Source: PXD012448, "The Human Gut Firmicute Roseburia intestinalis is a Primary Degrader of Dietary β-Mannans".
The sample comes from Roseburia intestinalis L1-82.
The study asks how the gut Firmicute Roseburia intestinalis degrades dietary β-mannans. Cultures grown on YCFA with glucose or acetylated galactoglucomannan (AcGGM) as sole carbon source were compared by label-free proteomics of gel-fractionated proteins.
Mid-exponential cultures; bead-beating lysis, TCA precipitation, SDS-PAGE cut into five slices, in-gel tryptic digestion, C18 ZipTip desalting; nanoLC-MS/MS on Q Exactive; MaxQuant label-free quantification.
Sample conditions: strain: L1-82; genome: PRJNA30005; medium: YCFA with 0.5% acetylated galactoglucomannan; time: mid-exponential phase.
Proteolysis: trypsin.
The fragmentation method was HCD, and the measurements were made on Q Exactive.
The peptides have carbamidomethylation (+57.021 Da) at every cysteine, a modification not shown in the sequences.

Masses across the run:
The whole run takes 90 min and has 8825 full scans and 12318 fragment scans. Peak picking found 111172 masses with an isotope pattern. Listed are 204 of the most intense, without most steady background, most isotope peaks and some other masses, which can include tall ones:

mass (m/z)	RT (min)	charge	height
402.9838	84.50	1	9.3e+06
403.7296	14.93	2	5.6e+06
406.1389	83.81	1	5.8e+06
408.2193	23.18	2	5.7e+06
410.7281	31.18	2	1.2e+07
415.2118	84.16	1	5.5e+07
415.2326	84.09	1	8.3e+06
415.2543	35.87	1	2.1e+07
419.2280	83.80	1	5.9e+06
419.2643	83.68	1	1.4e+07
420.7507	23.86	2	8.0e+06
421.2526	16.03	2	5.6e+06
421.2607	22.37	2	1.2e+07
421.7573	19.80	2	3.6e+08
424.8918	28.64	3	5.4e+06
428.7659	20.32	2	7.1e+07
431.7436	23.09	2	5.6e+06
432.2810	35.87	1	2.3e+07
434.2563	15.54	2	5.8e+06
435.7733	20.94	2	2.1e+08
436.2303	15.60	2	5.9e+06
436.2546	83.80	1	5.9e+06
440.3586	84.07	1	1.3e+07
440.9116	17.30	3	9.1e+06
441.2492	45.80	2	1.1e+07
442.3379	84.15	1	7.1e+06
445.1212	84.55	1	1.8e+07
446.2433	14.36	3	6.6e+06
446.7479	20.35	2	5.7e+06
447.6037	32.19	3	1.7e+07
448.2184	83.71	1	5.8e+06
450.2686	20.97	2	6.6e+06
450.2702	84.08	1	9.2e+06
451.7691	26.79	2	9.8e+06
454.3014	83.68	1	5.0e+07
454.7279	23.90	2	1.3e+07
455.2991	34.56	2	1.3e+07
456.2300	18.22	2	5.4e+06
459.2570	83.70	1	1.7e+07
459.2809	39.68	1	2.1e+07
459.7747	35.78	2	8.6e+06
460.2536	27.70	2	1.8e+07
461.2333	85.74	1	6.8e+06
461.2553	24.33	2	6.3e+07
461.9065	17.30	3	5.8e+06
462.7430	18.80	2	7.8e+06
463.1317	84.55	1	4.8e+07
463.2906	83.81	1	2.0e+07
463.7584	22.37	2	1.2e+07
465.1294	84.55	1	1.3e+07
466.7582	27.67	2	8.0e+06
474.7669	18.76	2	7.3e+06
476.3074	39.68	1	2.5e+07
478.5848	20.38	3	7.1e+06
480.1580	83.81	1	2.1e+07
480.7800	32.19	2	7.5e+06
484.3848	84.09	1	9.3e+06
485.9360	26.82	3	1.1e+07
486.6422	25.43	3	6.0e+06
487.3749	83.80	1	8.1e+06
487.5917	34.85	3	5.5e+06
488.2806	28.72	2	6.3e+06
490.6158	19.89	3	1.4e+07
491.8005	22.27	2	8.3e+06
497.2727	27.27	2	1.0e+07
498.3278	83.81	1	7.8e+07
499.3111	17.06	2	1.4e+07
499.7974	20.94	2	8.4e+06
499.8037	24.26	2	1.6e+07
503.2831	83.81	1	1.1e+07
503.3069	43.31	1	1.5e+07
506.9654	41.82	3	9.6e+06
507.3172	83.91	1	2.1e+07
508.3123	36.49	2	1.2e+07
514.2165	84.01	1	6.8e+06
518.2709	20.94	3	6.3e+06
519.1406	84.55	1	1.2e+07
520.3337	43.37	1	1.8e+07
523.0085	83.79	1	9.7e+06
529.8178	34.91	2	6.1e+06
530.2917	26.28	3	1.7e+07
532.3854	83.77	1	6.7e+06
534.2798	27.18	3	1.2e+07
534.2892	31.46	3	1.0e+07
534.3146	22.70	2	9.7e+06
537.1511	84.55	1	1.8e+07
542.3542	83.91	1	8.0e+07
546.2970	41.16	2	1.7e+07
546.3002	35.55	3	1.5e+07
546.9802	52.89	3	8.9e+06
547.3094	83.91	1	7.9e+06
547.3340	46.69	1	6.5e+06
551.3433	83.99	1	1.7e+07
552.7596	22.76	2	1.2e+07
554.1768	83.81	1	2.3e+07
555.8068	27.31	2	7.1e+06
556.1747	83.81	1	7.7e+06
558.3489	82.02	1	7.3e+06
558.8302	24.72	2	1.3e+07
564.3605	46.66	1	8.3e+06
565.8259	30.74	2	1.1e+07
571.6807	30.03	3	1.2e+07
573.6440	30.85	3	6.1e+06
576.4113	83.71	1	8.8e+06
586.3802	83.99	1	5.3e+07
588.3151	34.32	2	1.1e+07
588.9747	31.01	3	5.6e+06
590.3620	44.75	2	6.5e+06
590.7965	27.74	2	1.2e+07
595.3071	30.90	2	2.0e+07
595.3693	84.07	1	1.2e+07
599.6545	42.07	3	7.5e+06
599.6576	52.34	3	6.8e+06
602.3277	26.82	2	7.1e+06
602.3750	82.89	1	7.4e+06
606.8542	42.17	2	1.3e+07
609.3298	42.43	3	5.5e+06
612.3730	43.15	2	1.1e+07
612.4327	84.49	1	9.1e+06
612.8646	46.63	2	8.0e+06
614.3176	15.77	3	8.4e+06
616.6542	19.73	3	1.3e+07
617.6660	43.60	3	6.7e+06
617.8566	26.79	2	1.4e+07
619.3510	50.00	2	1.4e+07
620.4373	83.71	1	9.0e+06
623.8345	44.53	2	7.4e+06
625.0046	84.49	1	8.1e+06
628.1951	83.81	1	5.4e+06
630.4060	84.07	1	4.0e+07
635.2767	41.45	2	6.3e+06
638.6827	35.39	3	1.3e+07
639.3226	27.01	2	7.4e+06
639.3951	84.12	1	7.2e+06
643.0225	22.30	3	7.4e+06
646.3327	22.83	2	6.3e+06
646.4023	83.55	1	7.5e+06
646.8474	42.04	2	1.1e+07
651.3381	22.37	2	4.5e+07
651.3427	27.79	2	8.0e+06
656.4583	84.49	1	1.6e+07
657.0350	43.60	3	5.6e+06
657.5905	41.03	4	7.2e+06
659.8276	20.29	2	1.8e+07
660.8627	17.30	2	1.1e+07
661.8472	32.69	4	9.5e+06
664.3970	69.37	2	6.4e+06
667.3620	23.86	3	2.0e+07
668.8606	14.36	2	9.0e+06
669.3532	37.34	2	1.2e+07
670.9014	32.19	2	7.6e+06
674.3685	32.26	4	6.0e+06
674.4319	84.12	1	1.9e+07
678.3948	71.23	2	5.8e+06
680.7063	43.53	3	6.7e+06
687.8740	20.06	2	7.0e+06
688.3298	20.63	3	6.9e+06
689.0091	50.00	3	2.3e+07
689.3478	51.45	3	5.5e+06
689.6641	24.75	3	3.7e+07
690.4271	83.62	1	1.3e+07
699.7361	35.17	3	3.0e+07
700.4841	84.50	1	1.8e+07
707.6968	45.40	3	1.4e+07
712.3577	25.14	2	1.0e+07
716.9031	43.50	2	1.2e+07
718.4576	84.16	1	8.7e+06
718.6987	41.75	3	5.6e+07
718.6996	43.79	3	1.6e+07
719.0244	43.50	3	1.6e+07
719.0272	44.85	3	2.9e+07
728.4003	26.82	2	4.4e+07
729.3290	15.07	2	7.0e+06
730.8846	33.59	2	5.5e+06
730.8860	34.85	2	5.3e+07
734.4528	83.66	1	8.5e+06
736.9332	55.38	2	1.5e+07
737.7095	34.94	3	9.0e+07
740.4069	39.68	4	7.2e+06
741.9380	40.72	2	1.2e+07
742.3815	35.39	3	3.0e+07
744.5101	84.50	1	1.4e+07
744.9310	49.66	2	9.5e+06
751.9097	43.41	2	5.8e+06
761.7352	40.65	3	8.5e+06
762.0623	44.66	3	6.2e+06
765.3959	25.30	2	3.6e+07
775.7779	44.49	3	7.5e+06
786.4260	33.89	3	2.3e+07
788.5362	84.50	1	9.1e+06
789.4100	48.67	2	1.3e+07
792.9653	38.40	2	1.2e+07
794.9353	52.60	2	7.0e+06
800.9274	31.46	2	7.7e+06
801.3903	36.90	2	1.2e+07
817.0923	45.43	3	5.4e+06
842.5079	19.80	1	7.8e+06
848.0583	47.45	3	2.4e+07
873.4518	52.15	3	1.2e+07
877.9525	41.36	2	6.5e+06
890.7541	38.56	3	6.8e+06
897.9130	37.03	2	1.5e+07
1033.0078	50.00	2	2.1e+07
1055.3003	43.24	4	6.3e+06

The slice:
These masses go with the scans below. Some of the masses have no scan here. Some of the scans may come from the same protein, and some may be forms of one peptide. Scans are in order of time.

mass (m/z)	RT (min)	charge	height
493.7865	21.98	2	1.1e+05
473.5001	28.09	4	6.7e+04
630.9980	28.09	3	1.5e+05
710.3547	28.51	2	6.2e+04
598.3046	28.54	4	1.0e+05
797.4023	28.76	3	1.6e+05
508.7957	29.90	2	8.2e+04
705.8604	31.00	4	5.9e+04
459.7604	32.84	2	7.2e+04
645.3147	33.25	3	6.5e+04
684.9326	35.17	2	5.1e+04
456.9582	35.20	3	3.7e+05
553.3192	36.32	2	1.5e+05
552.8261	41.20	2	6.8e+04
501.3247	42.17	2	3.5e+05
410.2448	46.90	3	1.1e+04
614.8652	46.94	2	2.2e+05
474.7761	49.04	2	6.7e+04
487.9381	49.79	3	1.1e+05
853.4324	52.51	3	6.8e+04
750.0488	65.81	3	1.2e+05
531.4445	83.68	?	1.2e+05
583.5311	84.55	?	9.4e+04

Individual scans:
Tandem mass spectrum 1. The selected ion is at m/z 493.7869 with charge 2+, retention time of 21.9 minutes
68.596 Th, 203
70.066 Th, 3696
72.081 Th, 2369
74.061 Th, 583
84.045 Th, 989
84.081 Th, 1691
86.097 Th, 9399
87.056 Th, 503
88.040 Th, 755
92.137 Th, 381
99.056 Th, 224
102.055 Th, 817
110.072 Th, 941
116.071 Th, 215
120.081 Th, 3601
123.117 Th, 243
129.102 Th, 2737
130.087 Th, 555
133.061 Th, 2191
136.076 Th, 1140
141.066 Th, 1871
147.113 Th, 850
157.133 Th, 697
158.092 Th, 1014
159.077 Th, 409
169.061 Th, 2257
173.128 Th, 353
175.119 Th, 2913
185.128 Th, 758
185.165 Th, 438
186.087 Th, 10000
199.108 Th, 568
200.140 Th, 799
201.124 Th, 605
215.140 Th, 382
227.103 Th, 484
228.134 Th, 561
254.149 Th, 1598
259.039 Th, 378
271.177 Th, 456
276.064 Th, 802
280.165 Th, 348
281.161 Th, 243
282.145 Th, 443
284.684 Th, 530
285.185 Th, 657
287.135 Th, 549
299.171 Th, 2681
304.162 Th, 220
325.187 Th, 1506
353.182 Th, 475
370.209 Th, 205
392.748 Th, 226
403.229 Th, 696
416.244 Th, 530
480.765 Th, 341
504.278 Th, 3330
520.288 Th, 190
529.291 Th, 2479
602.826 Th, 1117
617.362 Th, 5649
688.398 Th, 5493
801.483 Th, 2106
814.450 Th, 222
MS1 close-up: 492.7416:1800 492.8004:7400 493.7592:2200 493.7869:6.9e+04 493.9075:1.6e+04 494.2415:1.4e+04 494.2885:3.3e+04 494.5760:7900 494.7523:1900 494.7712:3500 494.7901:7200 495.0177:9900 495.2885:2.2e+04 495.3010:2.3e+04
Peaks accounted for: {"y1+ +R": 175.119, "y2+ +E": 304.162, "y3+ +V": 403.229, "y4+ +T": 504.278, "y5+ +L": 617.362, "y6+ +A": 688.398, "y7+ +L": 801.483, "b2+ +AN": 186.087, "b3+ +L": 299.171, "b4+ +A": 370.209, "y2-NH3+": 287.135, "b2-NH3+": 169.061, "b3-H2O+": 281.161, "b3-NH3+": 282.145, "b4-NH3+": 353.182, "a2+": 158.092, "a3+": 271.177, "LA-CO internal": 157.133, "TV-CO internal": 173.128, "LA internal": 185.128, "NL-CO internal": 200.140, "TV internal": 201.124, "LT internal": 215.140, "NL internal": 228.134, "immonium V": 72.081, "immonium T": 74.061, "immonium E-H2O": 84.045, "immonium L/I": 86.097, "immonium N": 87.056, "immonium E": 102.055}
Candidates, best first:
1. ANLALTVER [99%]
From: Radical SAM domain protein (ROSINTL182_05212, C7G5Q4)

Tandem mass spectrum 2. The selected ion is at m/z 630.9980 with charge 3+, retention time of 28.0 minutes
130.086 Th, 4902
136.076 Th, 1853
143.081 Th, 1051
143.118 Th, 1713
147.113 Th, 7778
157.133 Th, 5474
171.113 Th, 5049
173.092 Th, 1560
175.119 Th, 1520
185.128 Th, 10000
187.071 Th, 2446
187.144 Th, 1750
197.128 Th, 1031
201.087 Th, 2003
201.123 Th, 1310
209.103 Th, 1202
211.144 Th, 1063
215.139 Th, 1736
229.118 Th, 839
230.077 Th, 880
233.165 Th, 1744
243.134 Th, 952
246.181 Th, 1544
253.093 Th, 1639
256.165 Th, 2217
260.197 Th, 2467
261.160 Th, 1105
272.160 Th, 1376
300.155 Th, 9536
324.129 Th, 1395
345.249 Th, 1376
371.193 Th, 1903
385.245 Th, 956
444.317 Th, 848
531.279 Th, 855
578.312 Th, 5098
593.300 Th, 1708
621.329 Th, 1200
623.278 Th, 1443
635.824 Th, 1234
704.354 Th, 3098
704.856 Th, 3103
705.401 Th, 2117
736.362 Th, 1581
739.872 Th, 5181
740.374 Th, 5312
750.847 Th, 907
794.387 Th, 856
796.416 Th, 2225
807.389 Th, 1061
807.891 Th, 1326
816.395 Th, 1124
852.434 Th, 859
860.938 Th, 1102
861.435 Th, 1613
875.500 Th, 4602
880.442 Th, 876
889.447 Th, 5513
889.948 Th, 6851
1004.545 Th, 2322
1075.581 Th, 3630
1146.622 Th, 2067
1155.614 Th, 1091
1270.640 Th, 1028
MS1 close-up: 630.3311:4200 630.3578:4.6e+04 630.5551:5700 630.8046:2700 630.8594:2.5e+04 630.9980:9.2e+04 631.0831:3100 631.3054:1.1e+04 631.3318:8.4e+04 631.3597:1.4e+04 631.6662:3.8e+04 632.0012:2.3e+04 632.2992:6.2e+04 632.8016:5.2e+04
Peaks accounted for: {"y1+ +K": 147.113, "y2+ +L": 260.197, "y10+": 1155.614, "y10++": 578.312, "y11+ +D": 1270.640, "y11++": 635.824, "y12++ +H": 704.354, "y13++ +A": 739.872, "y14++ +I": 796.416, "y14+++": 531.279, "y15++ +E": 860.938, "y16++ +G": 889.447, "y16+++": 593.300, "b2+ +IG": 171.113, "b3+ +E": 300.155, "b6+ +IAH": 621.329, "b7+ +D": 736.362, "b15++": 816.395, "y1-NH3+": 130.086, "y4-NH3++": 201.123, "y16-H2O++": 880.442, "b15-H2O++": 807.389, "a2+": 143.118, "a3+": 272.160, "IA-CO internal": 157.133, "EA-CO internal": 173.092, "IA internal": 185.128, "GE internal": 187.071, "TL-CO internal": 187.144, "TL-H2O internal": 197.128, "EA internal": 201.087, "AH internal": 209.103, "TL internal": 215.139, "EI internal": 243.134, "HD internal": 253.093, "AHD internal": 324.129, "GEIA internal": 371.193, "y12++ iso1": 704.856, "y13++ iso1": 740.374, "b15-H2O++ iso1": 807.891, "y15++ iso1": 861.435, "y16++ iso1": 889.948}
Candidates, best first:
1. IGEIAHDFRFEASGTLK [99%]
From: Threonine--tRNA ligase (thrS, C7G5W0)

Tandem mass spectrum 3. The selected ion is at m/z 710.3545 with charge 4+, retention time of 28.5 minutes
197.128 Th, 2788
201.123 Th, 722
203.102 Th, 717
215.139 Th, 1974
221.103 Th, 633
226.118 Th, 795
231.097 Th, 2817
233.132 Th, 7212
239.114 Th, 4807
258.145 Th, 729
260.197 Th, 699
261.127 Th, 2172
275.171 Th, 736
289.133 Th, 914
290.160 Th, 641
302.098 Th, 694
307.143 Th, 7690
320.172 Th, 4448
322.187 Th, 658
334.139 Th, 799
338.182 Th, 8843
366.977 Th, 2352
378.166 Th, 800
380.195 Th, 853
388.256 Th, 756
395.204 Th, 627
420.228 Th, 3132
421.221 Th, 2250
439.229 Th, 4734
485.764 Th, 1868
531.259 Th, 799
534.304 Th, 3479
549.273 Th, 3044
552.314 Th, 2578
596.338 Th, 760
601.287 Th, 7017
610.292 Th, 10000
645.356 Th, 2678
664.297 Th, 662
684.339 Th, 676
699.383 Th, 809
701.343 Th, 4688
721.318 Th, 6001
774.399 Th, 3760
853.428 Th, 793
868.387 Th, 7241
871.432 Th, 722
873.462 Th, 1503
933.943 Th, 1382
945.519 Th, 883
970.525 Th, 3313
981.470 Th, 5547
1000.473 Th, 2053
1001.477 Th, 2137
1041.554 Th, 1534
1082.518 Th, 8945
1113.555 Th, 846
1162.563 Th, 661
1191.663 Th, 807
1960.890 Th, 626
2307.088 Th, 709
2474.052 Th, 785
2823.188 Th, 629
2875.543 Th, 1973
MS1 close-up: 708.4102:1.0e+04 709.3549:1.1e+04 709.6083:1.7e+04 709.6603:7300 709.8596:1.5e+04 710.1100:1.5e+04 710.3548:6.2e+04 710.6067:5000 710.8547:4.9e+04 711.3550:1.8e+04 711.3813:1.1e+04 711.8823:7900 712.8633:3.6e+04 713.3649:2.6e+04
Peaks accounted for: {"y2+ +QK": 275.171, "y3+ +L": 388.256, "y6+ +GAE": 645.356, "y7+ +E": 774.399, "y8+ +V": 873.462, "y9+ +P": 970.525, "y9++": 485.764, "y10+ +A": 1041.554, "b2+ +M(ox)L": 261.127, "y2-NH3+": 258.145, "b2-CH4SO+": 197.128, "a2+": 233.132}
Candidates, best first:
1. M(ox)LGEFLEDGKHIDHGVAPVEGAELQK with an M+3 precursor [90%]
From: SseB protein N-terminal domain-containing protein (RIL182_03426, C7G8I3)

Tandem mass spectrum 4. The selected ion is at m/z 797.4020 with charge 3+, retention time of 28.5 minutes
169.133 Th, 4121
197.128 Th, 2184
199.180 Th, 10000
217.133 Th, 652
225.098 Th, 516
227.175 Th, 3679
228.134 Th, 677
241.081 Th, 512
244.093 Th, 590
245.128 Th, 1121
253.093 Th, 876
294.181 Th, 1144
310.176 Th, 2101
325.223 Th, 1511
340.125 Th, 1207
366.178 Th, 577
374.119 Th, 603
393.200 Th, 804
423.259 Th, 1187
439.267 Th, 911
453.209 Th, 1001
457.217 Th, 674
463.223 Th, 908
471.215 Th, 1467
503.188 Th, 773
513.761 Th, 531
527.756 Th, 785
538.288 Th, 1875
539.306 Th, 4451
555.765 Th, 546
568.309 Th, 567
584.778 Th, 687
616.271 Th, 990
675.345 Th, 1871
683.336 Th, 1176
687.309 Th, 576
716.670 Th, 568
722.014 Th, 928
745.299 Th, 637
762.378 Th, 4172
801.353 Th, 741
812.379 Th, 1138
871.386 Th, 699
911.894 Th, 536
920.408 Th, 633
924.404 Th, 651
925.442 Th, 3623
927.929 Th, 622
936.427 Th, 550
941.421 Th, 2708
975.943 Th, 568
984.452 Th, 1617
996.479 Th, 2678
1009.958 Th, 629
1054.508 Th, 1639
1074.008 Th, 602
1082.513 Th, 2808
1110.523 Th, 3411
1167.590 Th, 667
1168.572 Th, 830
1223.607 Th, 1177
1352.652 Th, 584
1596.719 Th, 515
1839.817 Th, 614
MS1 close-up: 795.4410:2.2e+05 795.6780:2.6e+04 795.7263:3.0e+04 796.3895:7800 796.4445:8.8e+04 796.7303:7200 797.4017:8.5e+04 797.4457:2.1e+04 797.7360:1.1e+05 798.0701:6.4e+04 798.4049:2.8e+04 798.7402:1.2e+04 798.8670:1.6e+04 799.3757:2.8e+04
Peaks accounted for: {"y2+ +YK": 310.176, "y3+ +L": 423.259, "y4+ +D": 538.288, "y5+ +H": 675.345, "y6+ +S": 762.378, "y7+ +Y": 925.442, "y7++": 463.223, "y8+ +A": 996.479, "y9+ +N": 1110.523, "y9++": 555.765, "y10+ +L": 1223.607, "y11+ +E": 1352.652, "y13+ +DE": 1596.719, "y15+ +NE": 1839.817, "y15++": 920.408, "y18++ +PVK": 1082.513, "y18+++": 722.014, "b2+ +IL": 227.175, "b10+": 1167.590, "y15-NH3++": 911.894, "y18-NH3++": 1074.008, "a2+": 199.180, "PV-CO internal": 169.133, "PV internal": 197.128, "SH internal": 225.098, "LN internal": 228.134, "NE internal": 244.093, "HD internal": 253.093, "PVK internal": 325.223, "SHD internal": 340.125, "HDL internal": 366.178, "EDE internal": 374.119, "PVKN internal": 439.267, "SHDL internal": 453.209, "YSHD internal": 503.188, "PVKNE internal": 568.309, "PVKNED internal": 683.336}
Candidates, best first:
1. ILPVKNEDEELNAYSHDLYK [99%]
From: Threonine--tRNA ligase (thrS, C7G5W0)

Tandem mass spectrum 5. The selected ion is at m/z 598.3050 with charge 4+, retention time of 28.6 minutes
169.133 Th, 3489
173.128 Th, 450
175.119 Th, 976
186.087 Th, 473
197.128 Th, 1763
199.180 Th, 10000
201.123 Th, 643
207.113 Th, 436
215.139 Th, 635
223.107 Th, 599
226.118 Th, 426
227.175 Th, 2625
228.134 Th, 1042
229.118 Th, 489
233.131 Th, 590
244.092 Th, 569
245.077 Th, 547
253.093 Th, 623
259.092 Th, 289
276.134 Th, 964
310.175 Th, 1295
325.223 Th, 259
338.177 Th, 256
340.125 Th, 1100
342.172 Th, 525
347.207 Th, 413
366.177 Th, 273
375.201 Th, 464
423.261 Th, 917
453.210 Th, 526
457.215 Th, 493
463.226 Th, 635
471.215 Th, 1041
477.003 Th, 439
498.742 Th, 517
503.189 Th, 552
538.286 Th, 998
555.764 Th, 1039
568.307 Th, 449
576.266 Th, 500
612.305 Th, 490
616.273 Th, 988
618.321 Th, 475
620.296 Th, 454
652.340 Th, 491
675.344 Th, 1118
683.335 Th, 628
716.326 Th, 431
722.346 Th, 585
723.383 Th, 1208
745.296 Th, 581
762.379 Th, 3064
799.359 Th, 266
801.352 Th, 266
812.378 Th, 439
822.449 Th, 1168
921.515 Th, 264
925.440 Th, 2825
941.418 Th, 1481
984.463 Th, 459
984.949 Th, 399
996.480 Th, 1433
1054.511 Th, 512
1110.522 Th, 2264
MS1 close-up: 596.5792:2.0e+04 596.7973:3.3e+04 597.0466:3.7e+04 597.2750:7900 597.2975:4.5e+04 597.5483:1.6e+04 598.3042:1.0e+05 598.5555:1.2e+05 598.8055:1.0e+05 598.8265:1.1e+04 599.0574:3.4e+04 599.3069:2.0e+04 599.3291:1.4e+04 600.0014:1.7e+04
Same neutral mass as scan 4, in a different charge state and at about the same time. Recurring here: scan 4's y4+, y5+, y6+, y7+, y7++, y8+, y9+ and y9++.
Peaks accounted for: {"y2+ +YK": 310.175, "y3+ +L": 423.261, "y4+ +D": 538.286, "y5+ +H": 675.344, "y5++": 338.177, "y6+ +S": 762.379, "y7+ +Y": 925.440, "y7++": 463.226, "y8+ +A": 996.480, "y8++": 498.742, "y9+ +N": 1110.522, "y9++": 555.764, "y10++ +L": 612.305, "b2+ +IL": 227.175, "b17++": 984.463, "a2+": 199.180, "PV-CO internal": 169.133, "NA internal": 186.087, "PV internal": 197.128, "DL-CO internal": 201.123, "LN internal": 228.134, "DL internal": 229.118, "NE internal": 244.092, "ED internal": 245.077, "HD internal": 253.093, "EE internal": 259.092, "PVK internal": 325.223, "SHD internal": 340.125, "HDL internal": 366.177, "SHDL internal": 453.210, "YSHD internal": 503.189, "PVKNE internal": 568.307, "PVKNED internal": 683.335}
Candidates, best first:
1. ILPVKNEDEELNAYSHDLYK [99%]
From: Threonine--tRNA ligase (thrS, C7G5W0)
Probable second peptide in the scan: AGFVVASVQYR/2 at m/z 598.83, with y1+ 175.119, b3+ 276.134, b4+ 375.201, y5+ 652.340, y7+ 822.449, y8+ 921.515

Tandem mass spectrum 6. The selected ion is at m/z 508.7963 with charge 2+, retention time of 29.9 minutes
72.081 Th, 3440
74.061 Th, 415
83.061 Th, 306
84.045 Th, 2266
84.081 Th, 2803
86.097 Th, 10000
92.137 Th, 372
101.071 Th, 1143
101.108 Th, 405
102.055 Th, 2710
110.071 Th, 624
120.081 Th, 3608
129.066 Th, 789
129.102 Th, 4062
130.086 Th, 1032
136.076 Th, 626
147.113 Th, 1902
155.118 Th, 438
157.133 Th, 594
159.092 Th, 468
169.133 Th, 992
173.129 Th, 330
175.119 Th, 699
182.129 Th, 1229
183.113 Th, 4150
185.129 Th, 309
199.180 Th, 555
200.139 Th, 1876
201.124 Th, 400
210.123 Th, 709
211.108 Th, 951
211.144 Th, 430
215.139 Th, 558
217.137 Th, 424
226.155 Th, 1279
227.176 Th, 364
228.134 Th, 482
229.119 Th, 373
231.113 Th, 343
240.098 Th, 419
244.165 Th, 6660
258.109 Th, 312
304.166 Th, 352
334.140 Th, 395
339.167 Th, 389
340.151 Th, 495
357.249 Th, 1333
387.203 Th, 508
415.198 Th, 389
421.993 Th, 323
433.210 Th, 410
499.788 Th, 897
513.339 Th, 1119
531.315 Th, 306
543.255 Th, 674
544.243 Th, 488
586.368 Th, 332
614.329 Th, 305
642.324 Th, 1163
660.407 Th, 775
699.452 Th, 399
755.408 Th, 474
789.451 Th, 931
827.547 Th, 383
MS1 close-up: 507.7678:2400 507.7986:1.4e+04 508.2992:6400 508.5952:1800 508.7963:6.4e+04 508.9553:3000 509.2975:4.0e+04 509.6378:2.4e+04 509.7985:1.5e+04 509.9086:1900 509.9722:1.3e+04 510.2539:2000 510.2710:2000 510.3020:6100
Peaks accounted for: {"y1+ +K": 147.113, "y2+ +P": 244.165, "y3+ +L": 357.249, "y5+ +GV": 513.339, "y6+ +F": 660.407, "y7+ +E": 789.451, "b2+ +QV": 228.134, "y1-H2O+": 129.102, "y1-NH3+": 130.086, "y2-H2O+": 226.155, "b2-H2O+": 210.123, "b2-NH3+": 211.108, "b3-H2O+": 339.167, "b3-NH3+": 340.151, "b5-H2O+": 543.255, "b5-NH3+": 544.243, "b6-H2O+": 642.324, "b7-H2O+": 755.408, "a1+": 101.071, "a2+": 200.139, "prec-H2O++": 499.788, "VE-CO internal": 201.124, "LP internal": 211.144, "VE internal": 229.119, "FGV internal": 304.166, "EFG internal": 334.140, "VEFG internal": 433.210, "immonium V": 72.081, "immonium E-H2O": 84.045, "immonium K-NH3": 84.081, "immonium L/I": 86.097, "immonium K": 101.108, "immonium E": 102.055, "immonium F": 120.081}
Candidates, best first:
1. QVEFGVLPK [99%]
From: SseB protein N-terminal domain-containing protein (RIL182_03426, C7G8I3)

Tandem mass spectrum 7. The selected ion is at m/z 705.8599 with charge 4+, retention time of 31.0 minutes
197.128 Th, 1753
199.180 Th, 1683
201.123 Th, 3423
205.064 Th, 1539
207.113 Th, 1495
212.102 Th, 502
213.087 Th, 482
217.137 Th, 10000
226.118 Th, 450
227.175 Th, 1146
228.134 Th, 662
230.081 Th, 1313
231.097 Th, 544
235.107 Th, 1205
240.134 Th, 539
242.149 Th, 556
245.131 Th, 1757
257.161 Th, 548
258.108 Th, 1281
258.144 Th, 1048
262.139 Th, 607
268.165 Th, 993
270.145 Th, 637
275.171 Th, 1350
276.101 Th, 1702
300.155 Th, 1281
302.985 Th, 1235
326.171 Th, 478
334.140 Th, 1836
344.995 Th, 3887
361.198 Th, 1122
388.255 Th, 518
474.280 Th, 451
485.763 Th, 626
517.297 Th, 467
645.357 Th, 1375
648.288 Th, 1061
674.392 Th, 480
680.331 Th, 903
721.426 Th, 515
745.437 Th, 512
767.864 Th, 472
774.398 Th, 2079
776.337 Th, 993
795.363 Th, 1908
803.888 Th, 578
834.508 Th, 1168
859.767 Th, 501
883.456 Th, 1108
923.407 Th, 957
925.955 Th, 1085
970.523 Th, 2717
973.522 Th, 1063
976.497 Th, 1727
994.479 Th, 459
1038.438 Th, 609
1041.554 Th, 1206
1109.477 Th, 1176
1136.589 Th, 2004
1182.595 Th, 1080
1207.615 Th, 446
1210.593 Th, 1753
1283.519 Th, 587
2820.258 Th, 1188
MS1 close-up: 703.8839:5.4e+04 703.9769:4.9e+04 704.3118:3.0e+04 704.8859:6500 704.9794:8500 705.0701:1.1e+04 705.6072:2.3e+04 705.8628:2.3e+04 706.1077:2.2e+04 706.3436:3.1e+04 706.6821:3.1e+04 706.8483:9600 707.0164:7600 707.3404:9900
Peaks accounted for: {"y2+ +QK": 275.171, "y3+ +L": 388.255, "y4+ +E": 517.297, "y6+ +GA": 645.357, "y7+ +E": 774.398, "y9+ +PV": 970.523, "y9++": 485.763, "y10+ +A": 1041.554, "b2+ +ML": 245.131, "y2-H2O+": 257.161, "y2-NH3+": 258.144, "a2+": 217.137, "GVA internal": 228.134, "EGA internal": 258.108, "VAP internal": 268.165, "LGE internal": 300.155, "PVE internal": 326.171, "GEF internal": 334.140}
Candidates, best first:
1. MLGEFLEDGKHIDHGVAPVEGAELQK with an M+1 precursor [90%]
From: SseB protein N-terminal domain-containing protein (RIL182_03426, C7G8I3)

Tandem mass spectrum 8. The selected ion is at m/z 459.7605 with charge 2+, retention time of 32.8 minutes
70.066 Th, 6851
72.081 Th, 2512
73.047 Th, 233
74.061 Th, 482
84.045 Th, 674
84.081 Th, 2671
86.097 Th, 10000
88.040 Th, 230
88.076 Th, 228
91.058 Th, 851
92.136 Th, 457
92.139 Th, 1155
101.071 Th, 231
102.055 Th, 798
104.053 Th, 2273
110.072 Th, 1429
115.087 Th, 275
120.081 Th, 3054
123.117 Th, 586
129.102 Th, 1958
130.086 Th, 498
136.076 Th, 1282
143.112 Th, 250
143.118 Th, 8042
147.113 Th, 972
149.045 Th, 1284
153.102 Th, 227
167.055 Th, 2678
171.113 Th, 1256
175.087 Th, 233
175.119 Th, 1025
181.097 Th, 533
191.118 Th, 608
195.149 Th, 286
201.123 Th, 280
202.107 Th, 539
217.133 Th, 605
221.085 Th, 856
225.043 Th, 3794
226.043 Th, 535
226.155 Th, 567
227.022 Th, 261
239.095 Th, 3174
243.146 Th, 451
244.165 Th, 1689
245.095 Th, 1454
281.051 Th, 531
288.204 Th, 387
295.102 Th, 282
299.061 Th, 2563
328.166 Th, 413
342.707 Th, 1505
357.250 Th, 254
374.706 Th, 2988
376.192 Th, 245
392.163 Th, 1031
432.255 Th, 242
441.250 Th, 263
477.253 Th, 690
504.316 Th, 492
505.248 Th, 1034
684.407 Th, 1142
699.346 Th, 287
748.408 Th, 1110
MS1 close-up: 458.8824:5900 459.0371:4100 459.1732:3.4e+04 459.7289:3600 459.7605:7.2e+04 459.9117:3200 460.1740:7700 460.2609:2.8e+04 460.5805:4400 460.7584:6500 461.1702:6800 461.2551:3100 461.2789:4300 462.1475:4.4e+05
Peaks accounted for: {"y1+ +K": 147.113, "y2+ +P": 244.165, "y3+ +L": 357.250, "y4+ +F": 504.316, "y6+ +PM(ox)": 748.408, "y6++": 374.706, "b2+ +GL": 171.113, "y1-H2O+": 129.102, "y1-NH3+": 130.086, "y2-H2O+": 226.155, "y6-CH4SO+": 684.407, "y6-CH4SO++": 342.707, "b2-H2O+": 153.102, "a2+": 143.118, "PM(ox) internal": 245.095, "PM(ox)F internal": 392.163, "LPM(ox)F internal": 505.248, "immonium P": 70.066, "immonium K-NH3": 84.081, "immonium L/I": 86.097, "immonium M": 104.053, "immonium F": 120.081}
Candidates, best first:
1. GLPM(ox)FLPK [99%]
From: Threonine--tRNA ligase (thrS, C7G5W0)

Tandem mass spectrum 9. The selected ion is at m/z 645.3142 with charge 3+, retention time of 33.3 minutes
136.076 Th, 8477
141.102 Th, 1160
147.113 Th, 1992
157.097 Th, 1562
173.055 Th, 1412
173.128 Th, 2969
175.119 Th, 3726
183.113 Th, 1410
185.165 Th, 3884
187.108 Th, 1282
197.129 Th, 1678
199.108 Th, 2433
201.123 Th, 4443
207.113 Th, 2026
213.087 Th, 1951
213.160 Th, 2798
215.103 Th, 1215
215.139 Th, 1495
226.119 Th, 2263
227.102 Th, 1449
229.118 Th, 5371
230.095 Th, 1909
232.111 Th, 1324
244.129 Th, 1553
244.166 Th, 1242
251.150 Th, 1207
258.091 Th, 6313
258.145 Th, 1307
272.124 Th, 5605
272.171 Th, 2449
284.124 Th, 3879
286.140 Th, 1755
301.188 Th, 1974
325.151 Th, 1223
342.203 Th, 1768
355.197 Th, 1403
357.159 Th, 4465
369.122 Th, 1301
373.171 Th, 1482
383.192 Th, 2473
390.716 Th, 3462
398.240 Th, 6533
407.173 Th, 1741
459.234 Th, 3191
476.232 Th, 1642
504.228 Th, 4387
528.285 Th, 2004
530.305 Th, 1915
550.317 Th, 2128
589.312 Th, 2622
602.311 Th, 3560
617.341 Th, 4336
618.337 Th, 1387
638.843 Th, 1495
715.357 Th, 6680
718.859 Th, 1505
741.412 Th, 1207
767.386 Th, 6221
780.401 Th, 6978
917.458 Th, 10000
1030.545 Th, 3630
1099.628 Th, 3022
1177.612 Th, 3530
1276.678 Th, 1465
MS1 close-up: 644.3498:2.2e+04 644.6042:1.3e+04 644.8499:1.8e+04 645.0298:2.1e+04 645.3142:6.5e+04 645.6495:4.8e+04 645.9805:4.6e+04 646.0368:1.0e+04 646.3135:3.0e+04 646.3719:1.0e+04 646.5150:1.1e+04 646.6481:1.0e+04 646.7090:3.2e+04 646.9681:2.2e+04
Peaks accounted for: {"y1+ +R": 175.119, "y5+": 530.305, "y6+ +S": 617.341, "y7+ +Y": 780.401, "y8+ +H": 917.458, "y8++": 459.234, "y9+ +I": 1030.545, "y10+ +F": 1177.612, "y10++": 589.312, "y11+ +V": 1276.678, "y11++": 638.843, "y12++ +C": 718.859, "y13++ +P": 767.386, "b2+ +GD": 173.055, "b3+ +V": 272.124, "a3+": 244.129, "PCV internal": 357.159, "CVF internal": 407.173, "PCVF internal": 504.228, "immonium Y": 136.076}
Candidates, best first:
1. GDVEPCVFIHYSGANIR [99%]
From: Radical SAM domain protein (ROSINTL182_05212, C7G5Q4)

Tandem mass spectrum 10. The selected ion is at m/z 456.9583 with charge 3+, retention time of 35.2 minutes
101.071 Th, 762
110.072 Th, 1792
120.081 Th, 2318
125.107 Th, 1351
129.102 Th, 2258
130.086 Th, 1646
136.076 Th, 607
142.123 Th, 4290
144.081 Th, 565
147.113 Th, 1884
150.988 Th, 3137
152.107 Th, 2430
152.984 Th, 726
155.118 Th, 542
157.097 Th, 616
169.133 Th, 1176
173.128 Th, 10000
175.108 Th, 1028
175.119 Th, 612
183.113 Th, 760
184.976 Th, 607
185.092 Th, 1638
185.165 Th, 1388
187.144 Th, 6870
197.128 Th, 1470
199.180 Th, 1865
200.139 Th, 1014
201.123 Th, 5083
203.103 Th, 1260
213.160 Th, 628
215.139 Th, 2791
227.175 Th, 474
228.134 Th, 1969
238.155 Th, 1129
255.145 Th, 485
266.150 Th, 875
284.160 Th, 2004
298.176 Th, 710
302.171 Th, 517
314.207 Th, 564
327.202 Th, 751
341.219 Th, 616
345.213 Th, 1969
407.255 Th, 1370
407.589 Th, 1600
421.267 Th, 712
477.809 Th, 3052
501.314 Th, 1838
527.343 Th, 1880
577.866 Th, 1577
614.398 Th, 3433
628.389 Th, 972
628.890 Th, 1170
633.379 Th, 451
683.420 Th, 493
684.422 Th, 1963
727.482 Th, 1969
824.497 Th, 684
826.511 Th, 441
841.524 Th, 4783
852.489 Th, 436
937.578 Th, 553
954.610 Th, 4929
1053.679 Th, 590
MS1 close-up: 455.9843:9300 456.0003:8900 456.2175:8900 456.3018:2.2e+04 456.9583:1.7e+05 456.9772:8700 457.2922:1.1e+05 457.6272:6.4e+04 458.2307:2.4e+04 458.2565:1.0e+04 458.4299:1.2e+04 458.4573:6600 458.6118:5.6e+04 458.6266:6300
Peaks accounted for: {"y1+ +K": 147.113, "y3+ +PT": 345.213, "y4+ +R": 501.314, "y5+ +L": 614.398, "y6+ +L": 727.482, "y7+ +N": 841.524, "y7++": 421.267, "y8+ +L": 954.610, "y8++": 477.809, "y9+ +V": 1053.679, "y9++": 527.343, "y10++ +T": 577.866, "y11++ +T": 628.389, "b2+ +LT": 215.139, "y1-H2O+": 129.102, "y1-NH3+": 130.086, "y3-H2O+": 327.202, "y7-NH3+": 824.497, "y8-NH3+": 937.578, "b2-H2O+": 197.128, "b3-H2O+": 298.176, "a2+": 187.144, "TV-CO internal": 173.128, "TT-CO internal": 175.108, "TV-H2O internal": 183.113, "TT-H2O internal": 185.092, "VL-CO internal": 185.165, "LL-CO internal": 199.180, "LN-CO internal": 200.139, "TV internal": 201.123, "TT internal": 203.103, "VL internal": 213.160, "LL internal": 227.175, "LN internal": 228.134, "TTV-H2O internal": 284.160, "TTV internal": 302.171, "TVL internal": 314.207, "LNL internal": 341.219, "y11++ iso1": 628.890}
Candidates, best first:
1. LTTVLNLLRPTK [99%]
From: SseB protein N-terminal domain-containing protein (RIL182_03426, C7G8I3)

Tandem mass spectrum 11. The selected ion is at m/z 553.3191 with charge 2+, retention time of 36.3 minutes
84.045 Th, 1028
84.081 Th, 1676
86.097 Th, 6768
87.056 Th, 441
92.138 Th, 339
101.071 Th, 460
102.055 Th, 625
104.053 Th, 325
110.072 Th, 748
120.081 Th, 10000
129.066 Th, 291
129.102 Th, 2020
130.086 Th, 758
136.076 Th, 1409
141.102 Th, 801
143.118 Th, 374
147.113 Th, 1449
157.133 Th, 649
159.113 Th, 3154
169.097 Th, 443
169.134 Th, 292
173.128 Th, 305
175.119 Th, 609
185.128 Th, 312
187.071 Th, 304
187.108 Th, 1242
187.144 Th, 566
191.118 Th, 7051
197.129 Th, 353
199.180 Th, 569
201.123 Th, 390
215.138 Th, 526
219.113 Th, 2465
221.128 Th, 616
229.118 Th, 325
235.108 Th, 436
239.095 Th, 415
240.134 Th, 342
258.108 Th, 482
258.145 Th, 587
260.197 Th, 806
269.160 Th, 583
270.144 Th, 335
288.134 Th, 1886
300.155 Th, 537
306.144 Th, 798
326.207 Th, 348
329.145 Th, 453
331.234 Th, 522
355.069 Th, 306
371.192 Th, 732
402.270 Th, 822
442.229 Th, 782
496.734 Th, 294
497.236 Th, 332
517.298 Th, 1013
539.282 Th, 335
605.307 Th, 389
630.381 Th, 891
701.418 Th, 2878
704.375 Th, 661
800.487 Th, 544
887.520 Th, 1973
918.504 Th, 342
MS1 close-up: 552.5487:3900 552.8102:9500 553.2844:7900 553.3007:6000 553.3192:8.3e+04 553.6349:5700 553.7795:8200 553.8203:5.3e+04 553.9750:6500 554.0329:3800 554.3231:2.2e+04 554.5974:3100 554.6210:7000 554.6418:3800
Peaks accounted for: {"y1+ +K": 147.113, "y2+ +L": 260.197, "y3+ +A": 331.234, "y4+ +A": 402.270, "y5+ +D": 517.298, "y6+ +I": 630.381, "y7+ +A": 701.418, "y8+ +V": 800.487, "y9+ +S": 887.520, "b2+ +AF": 219.113, "b3+ +S": 306.144, "y1-H2O+": 129.102, "y1-NH3+": 130.086, "b3-H2O+": 288.134, "a2+": 191.118, "AI-CO internal": 157.133, "SV-CO internal": 159.113, "SV-H2O internal": 169.097, "AI internal": 185.128, "DA internal": 187.071, "SV internal": 187.108, "ID-CO internal": 201.123, "ID internal": 229.118, "FS internal": 235.108, "SVA-H2O internal": 240.134, "DAA internal": 258.108, "SVA internal": 258.145, "AID internal": 300.155, "AIDA internal": 371.192, "immonium K-NH3": 84.081, "immonium L/I": 86.097, "immonium F": 120.081}
Candidates, best first:
1. AFSVAIDAALK [99%]
From: Radical SAM domain protein (ROSINTL182_05212, C7G5Q4)

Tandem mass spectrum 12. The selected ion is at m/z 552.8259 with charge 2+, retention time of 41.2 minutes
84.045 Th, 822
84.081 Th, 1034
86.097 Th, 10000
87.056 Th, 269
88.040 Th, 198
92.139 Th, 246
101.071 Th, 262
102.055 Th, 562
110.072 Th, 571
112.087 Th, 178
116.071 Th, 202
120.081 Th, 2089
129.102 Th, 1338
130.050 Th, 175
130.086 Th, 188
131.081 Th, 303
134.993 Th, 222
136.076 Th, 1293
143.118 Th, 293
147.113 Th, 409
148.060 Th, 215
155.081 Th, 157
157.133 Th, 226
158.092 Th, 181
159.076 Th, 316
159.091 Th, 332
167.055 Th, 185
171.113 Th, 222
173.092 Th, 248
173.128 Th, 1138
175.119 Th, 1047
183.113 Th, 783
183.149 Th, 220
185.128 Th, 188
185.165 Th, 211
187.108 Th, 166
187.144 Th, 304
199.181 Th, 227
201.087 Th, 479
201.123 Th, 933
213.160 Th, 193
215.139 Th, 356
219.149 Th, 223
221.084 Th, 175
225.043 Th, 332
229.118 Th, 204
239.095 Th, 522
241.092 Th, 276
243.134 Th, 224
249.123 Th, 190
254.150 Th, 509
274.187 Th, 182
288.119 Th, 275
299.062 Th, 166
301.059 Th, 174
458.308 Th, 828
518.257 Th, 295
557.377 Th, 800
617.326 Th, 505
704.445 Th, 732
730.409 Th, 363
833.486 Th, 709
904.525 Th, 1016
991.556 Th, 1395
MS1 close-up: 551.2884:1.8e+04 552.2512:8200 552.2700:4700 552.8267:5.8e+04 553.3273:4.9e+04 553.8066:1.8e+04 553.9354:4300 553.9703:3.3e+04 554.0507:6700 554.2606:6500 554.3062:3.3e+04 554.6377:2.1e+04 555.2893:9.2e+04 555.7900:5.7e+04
Peaks accounted for: {"y1+ +R": 175.119, "y4+ +GLL": 458.308, "y5+ +V": 557.377, "y6+ +F": 704.445, "y7+ +E": 833.486, "y8+ +A": 904.525, "y9+ +S": 991.556, "b2+ +IS": 201.123, "y1-NH3+": 158.092, "b2-H2O+": 183.113, "b3-H2O+": 254.150, "a2+": 173.128, "SA-CO internal": 131.081, "GL-CO internal": 143.118, "SA internal": 159.076, "GL internal": 171.113, "AE-CO internal": 173.092, "AE internal": 201.087, "SAE internal": 288.119, "immonium E-H2O": 84.045, "immonium L/I": 86.097, "immonium E": 102.055, "immonium R-NH3": 112.087, "immonium F": 120.081}
Candidates, best first:
1. ISAEFVGLLR [99%]
From: ATP synthase subunit delta (atpH, C7G5H6)

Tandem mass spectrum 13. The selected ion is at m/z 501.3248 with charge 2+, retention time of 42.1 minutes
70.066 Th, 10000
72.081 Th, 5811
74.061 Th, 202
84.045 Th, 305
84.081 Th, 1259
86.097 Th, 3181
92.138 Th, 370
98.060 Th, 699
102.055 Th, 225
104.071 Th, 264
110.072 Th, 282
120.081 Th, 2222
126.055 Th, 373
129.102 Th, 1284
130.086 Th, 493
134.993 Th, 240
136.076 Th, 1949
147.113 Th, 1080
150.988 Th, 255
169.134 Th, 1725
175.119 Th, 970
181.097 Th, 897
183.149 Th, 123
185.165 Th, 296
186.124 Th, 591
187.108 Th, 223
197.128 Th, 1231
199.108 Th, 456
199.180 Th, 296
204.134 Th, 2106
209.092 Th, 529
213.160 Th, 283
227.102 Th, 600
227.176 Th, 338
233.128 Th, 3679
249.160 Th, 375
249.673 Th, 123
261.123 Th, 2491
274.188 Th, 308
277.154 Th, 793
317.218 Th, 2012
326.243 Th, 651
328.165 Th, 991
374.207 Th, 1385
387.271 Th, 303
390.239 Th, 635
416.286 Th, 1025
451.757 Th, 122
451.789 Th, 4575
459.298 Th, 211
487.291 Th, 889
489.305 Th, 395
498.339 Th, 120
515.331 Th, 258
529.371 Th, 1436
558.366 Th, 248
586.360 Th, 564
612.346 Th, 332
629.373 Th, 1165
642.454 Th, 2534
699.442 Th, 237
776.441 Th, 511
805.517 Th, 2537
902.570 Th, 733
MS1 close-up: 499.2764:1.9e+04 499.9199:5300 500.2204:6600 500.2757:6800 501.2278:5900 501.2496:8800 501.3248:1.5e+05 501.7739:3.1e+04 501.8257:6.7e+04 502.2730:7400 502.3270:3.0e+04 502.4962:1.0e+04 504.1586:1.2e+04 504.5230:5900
Peaks accounted for: {"y1+ +K": 147.113, "y2+ +G": 204.134, "y3+ +L": 317.218, "y4+ +V": 416.286, "y5+ +L": 529.371, "y6+ +L": 642.454, "y7+ +Y": 805.517, "y8+ +P": 902.570, "y8++": 451.789, "b2+ +VP": 197.128, "b5+ +YLL": 586.360, "y1-H2O+": 129.102, "y1-NH3+": 130.086, "y2-H2O+": 186.124, "y2-NH3+": 187.108, "a2+": 169.134, "a5+": 558.366, "LV-CO internal": 185.165, "LL-CO internal": 199.180, "LV internal": 213.160, "LL internal": 227.176, "PY-CO internal": 233.128, "YL-CO internal": 249.160, "PY internal": 261.123, "YL internal": 277.154, "LLV internal": 326.243, "PYL internal": 374.207, "YLL internal": 390.239, "PYLL internal": 487.291, "YLLV internal": 489.305, "PYLLVL internal": 699.442, "immonium P": 70.066, "immonium V": 72.081, "immonium K-NH3": 84.081, "immonium L/I": 86.097, "immonium Y": 136.076}
Candidates, best first:
1. VPYLLVLGK [99%]
From: Threonine--tRNA ligase (thrS, C7G5W0)

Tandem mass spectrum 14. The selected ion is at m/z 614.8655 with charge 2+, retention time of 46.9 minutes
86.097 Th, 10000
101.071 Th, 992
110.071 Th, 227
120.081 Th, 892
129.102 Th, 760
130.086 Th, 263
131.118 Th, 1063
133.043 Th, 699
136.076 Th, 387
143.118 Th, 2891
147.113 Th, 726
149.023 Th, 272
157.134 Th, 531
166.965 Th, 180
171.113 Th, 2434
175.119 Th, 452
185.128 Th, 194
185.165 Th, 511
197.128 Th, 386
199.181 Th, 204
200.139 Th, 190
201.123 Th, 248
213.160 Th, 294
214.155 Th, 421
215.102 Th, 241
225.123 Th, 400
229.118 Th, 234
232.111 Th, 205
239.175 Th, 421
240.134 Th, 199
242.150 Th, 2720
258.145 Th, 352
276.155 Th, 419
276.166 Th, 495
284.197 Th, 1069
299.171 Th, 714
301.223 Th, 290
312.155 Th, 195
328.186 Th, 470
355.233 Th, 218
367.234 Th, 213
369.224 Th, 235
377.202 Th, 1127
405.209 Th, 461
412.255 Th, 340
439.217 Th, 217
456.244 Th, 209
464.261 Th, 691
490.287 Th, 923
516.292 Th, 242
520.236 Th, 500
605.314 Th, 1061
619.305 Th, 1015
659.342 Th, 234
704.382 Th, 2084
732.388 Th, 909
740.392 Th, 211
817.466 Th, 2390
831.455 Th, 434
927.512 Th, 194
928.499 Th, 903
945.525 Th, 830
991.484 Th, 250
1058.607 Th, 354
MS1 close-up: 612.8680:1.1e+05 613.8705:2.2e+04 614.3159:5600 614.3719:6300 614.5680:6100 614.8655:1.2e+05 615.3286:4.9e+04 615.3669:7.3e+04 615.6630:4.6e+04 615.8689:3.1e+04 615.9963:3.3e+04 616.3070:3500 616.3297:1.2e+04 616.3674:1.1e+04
Peaks accounted for: {"y1+ +K": 147.113, "y2+ +E": 276.155, "y3+ +T": 377.202, "y4+ +L": 490.287, "y5+ +D": 605.314, "y6+ +V": 704.382, "y7+ +I": 817.466, "y8+ +Q": 945.525, "y9+ +L": 1058.607, "b2+ +GL": 171.113, "b3+ +L": 284.197, "b4+ +Q": 412.255, "y1-H2O+": 129.102, "y1-NH3+": 130.086, "y2-H2O+": 258.145, "y8-H2O+": 927.512, "y8-NH3+": 928.499, "y8-H2O++": 464.261, "a2+": 143.118, "IV-CO internal": 185.165, "DL-CO internal": 201.123, "IV internal": 213.160, "LQ-CO internal": 214.155, "VD internal": 215.102, "DL internal": 229.118, "LQ internal": 242.150, "IVD internal": 328.186, "LLQ internal": 355.233, "QIVD internal": 456.244, "immonium L/I": 86.097, "immonium Q": 101.071}
Candidates, best first:
1. GLLQIVDLTEK [99%]
From: Radical SAM domain protein (ROSINTL182_05212, C7G5Q4)
Probable second peptide in the scan: VAQVLDGGLCVIVDETR/3 at m/z 615.33, with y1+ 175.119, y2+ 276.166, b3+ 299.171, y3+ 405.209, y4+ 520.236, y5+ 619.305, y6+ 732.388, b8+ 740.392, y7+ 831.455, y8+ 991.484

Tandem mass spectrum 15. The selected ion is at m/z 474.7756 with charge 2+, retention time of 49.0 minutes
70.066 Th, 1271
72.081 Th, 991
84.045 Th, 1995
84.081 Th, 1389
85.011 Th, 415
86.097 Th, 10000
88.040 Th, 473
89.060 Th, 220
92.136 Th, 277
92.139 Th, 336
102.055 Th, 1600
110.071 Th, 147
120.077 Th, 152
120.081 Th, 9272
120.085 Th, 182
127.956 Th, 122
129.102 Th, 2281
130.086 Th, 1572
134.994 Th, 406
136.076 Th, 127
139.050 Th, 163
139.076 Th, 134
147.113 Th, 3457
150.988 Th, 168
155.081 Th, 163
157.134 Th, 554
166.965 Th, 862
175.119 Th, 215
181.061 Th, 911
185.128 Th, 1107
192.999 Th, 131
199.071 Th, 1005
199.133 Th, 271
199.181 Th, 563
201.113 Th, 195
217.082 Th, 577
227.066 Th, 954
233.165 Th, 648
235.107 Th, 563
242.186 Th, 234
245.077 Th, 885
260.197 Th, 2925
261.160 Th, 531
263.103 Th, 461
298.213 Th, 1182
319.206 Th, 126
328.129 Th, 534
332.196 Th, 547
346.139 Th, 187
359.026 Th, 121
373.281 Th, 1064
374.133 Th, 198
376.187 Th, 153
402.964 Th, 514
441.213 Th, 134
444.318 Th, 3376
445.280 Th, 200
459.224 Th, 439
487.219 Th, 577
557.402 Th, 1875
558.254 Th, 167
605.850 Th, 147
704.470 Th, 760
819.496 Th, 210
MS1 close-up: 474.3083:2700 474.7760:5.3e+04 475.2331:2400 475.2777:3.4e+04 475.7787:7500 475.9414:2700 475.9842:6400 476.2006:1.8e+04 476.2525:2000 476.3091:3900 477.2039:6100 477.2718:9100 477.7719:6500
Peaks accounted for: {"y1+ +K": 147.113, "y2+ +L": 260.197, "y3+ +L": 373.281, "y4+ +A": 444.318, "y5+ +L": 557.402, "y6+ +F": 704.470, "y7+ +D": 819.496, "b2+ +ED": 245.077, "y1-H2O+": 129.102, "y1-NH3+": 130.086, "y2-H2O+": 242.186, "b2-H2O+": 227.066, "b3-H2O+": 374.133, "b4-H2O+": 487.219, "b5-H2O+": 558.254, "a1+": 102.055, "a2+": 217.082, "LA-CO internal": 157.134, "LA internal": 185.128, "FL-CO internal": 233.165, "DF-CO internal": 235.107, "FL internal": 261.160, "DF internal": 263.103, "LAL internal": 298.213, "FLA internal": 332.196, "DFL internal": 376.187, "FLAL internal": 445.280, "immonium E-H2O": 84.045, "immonium K-NH3": 84.081, "immonium L/I": 86.097, "immonium D": 88.040, "immonium F": 120.081}
Candidates, best first:
1. EDFLALLK [99%]
From: Threonine--tRNA ligase (thrS, C7G5W0)

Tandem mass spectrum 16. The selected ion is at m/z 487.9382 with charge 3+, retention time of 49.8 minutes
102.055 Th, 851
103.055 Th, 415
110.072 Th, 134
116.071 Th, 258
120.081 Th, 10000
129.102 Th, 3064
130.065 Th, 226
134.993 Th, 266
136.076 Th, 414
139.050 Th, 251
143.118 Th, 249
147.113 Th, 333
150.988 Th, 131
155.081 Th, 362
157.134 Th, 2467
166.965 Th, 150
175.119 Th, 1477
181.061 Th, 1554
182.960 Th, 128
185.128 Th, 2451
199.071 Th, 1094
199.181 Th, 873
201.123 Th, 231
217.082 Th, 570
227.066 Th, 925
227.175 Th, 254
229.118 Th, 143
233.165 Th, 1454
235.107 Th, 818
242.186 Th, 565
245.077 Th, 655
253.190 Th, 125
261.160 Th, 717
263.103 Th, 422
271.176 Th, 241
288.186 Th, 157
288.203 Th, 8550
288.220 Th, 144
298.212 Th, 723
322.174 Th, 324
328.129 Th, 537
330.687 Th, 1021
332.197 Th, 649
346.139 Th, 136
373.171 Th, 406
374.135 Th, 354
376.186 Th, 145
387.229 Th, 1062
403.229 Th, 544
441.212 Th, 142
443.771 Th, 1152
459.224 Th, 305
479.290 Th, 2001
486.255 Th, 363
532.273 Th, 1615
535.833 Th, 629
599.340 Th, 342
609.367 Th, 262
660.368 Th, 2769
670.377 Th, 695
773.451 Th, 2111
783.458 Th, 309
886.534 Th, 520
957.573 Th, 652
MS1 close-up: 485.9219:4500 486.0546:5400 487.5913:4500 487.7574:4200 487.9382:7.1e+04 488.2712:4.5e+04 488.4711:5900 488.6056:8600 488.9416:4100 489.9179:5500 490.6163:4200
Relative to scan 15, the neutral mass is about 513.26 Da heavier. The peaks in common include scan 15's b2+. Moved by the same mass: scan 15's y1+ to 660.368 (y5+ here), y2+ to 773.451 (y6+ here), y3+ to 886.534 (y7+ here), y4+ to 957.573 (y8+ here).
Peaks accounted for: {"y1+ +R": 175.119, "y2+ +I": 288.203, "y3+ +D": 403.229, "y4+ +E": 532.273, "y5+ +K": 660.368, "y5++": 330.687, "y6+ +L": 773.451, "y6++": 387.229, "y7+ +L": 886.534, "y7++": 443.771, "y8+ +A": 957.573, "y8++": 479.290, "y9++ +L": 535.833, "y10++ +F": 609.367, "b2+ +ED": 245.077, "y2-NH3+": 271.176, "y5-NH3++": 322.174, "b2-H2O+": 227.066, "b3-H2O+": 374.135, "a1+": 102.055, "a2+": 217.082, "LA-CO internal": 157.134, "LA internal": 185.128, "LL-CO internal": 199.181, "DI-CO internal": 201.123, "LL internal": 227.175, "DI internal": 229.118, "FL-CO internal": 233.165, "DF-CO internal": 235.107, "LK internal": 242.186, "FL internal": 261.160, "DF internal": 263.103, "LAL internal": 298.212, "FLA internal": 332.197, "KED internal": 373.171, "DFL internal": 376.186, "LKED internal": 486.255, "immonium F": 120.081}
Candidates, best first:
1. EDFLALLKEDIR [99%]
From: Threonine--tRNA ligase (thrS, C7G5W0)

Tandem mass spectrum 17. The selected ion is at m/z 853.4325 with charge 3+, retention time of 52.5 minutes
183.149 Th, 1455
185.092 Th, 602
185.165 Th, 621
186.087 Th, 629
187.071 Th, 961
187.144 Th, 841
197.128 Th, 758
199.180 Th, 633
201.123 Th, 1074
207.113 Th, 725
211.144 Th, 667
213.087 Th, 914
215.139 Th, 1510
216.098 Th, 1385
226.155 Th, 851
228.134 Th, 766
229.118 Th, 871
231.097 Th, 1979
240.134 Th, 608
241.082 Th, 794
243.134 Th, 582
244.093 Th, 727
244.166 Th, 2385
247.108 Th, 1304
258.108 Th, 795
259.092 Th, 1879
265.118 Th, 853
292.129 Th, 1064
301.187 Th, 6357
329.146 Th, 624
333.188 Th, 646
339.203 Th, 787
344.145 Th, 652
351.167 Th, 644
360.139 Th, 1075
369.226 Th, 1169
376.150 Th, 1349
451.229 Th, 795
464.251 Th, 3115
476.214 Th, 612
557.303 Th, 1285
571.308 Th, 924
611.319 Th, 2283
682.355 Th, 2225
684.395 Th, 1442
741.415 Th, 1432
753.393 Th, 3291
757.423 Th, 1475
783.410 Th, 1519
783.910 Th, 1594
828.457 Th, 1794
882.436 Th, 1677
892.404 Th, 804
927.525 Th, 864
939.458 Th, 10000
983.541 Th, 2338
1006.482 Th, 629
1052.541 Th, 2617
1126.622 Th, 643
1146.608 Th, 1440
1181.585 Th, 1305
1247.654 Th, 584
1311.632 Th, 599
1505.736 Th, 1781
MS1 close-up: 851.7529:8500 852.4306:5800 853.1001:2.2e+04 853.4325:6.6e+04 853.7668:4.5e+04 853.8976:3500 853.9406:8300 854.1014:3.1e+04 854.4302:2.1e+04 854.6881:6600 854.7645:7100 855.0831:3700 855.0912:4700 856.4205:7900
Peaks accounted for: {"y2+ +PK": 244.166, "y3+ +G": 301.187, "y4+ +Y": 464.251, "y5+ +F": 611.319, "y6+ +A": 682.355, "y7+ +A": 753.393, "y8+ +E": 882.436, "y9+ +G": 939.458, "y10+ +I": 1052.541, "y11+ +E": 1181.585, "b5+": 571.308, "b6+ +I": 684.395, "b7+ +G": 741.415, "b9+ +IE": 983.541, "b10+ +Y": 1146.608, "b11+ +T": 1247.654, "b13+ +EE": 1505.736, "y2-H2O+": 226.155, "b2-NH3+": 211.144, "GE internal": 187.071, "LD-CO internal": 201.123, "TE-H2O internal": 213.087, "IE-CO internal": 215.139, "LD internal": 229.118, "TE internal": 231.097, "EE-H2O internal": 241.082, "IE internal": 243.134, "YT-H2O internal": 247.108, "GEA internal": 258.108, "EE internal": 259.092, "YT internal": 265.118, "GEAA internal": 329.146, "LDD internal": 344.145, "TEE internal": 360.139}
Candidates, best first:
1. KVLDDIGIEYTEEIGEAAFYGPK with an M+1 precursor [99%]
From: Threonine--tRNA ligase (thrS, C7G5W0)

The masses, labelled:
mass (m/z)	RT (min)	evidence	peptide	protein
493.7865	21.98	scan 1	ANLALTVER	Radical SAM domain protein (C7G5Q4)
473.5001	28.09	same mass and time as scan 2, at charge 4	IGEIAHDFRFEASGTLK	thrS
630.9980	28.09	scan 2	IGEIAHDFRFEASGTLK	thrS
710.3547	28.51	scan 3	M(ox)LGEFLEDGKHIDHGVAPVEGAELQK with an M+3 precursor	SseB protein N-terminal domain-containing protein (C7G8I3)
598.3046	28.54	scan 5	ILPVKNEDEELNAYSHDLYK	thrS
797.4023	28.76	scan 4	ILPVKNEDEELNAYSHDLYK	thrS
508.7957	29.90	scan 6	QVEFGVLPK	SseB protein N-terminal domain-containing protein (C7G8I3)
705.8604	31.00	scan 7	MLGEFLEDGKHIDHGVAPVEGAELQK with an M+1 precursor	SseB protein N-terminal domain-containing protein (C7G8I3)
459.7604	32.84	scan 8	GLPM(ox)FLPK	thrS
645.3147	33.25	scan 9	GDVEPCVFIHYSGANIR	Radical SAM domain protein (C7G5Q4)
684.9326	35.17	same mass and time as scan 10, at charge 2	LTTVLNLLRPTK	SseB protein N-terminal domain-containing protein (C7G8I3)
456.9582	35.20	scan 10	LTTVLNLLRPTK	SseB protein N-terminal domain-containing protein (C7G8I3)
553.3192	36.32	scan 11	AFSVAIDAALK	Radical SAM domain protein (C7G5Q4)
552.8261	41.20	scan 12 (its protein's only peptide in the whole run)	ISAEFVGLLR	atpH (rests on one peptide)
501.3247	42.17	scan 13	VPYLLVLGK	thrS
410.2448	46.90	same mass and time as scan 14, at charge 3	GLLQIVDLTEK	Radical SAM domain protein (C7G5Q4)
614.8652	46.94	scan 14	GLLQIVDLTEK	Radical SAM domain protein (C7G5Q4)
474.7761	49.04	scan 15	EDFLALLK	thrS
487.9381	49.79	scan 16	EDFLALLKEDIR	thrS
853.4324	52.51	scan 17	KVLDDIGIEYTEEIGEAAFYGPK with an M+1 precursor	thrS
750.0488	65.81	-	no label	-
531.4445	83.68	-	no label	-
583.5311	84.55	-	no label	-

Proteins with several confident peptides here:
- Scans 1, 9, 11 and 14: 4 peptides of Radical SAM domain protein (ROSINTL182_05212, C7G5Q4). These scans cover residues 11-19, 21-31, 40-50 and 361-377 of its 474 residues.
- Scans 2, 4, 5, 8, 13, 15, 16 and 17: 7 peptides of Threonine--tRNA ligase (thrS, C7G5W0). These scans cover residues 202-209, 296-312, 388-410, 489-508, 538-546 and 570-581 of its 591 residues.
- Scans 3, 6, 7 and 10: 3 peptides of SseB protein N-terminal domain-containing protein (RIL182_03426, C7G8I3). These scans cover residues 30-41, 158-166 and 265-290 of its 304 residues.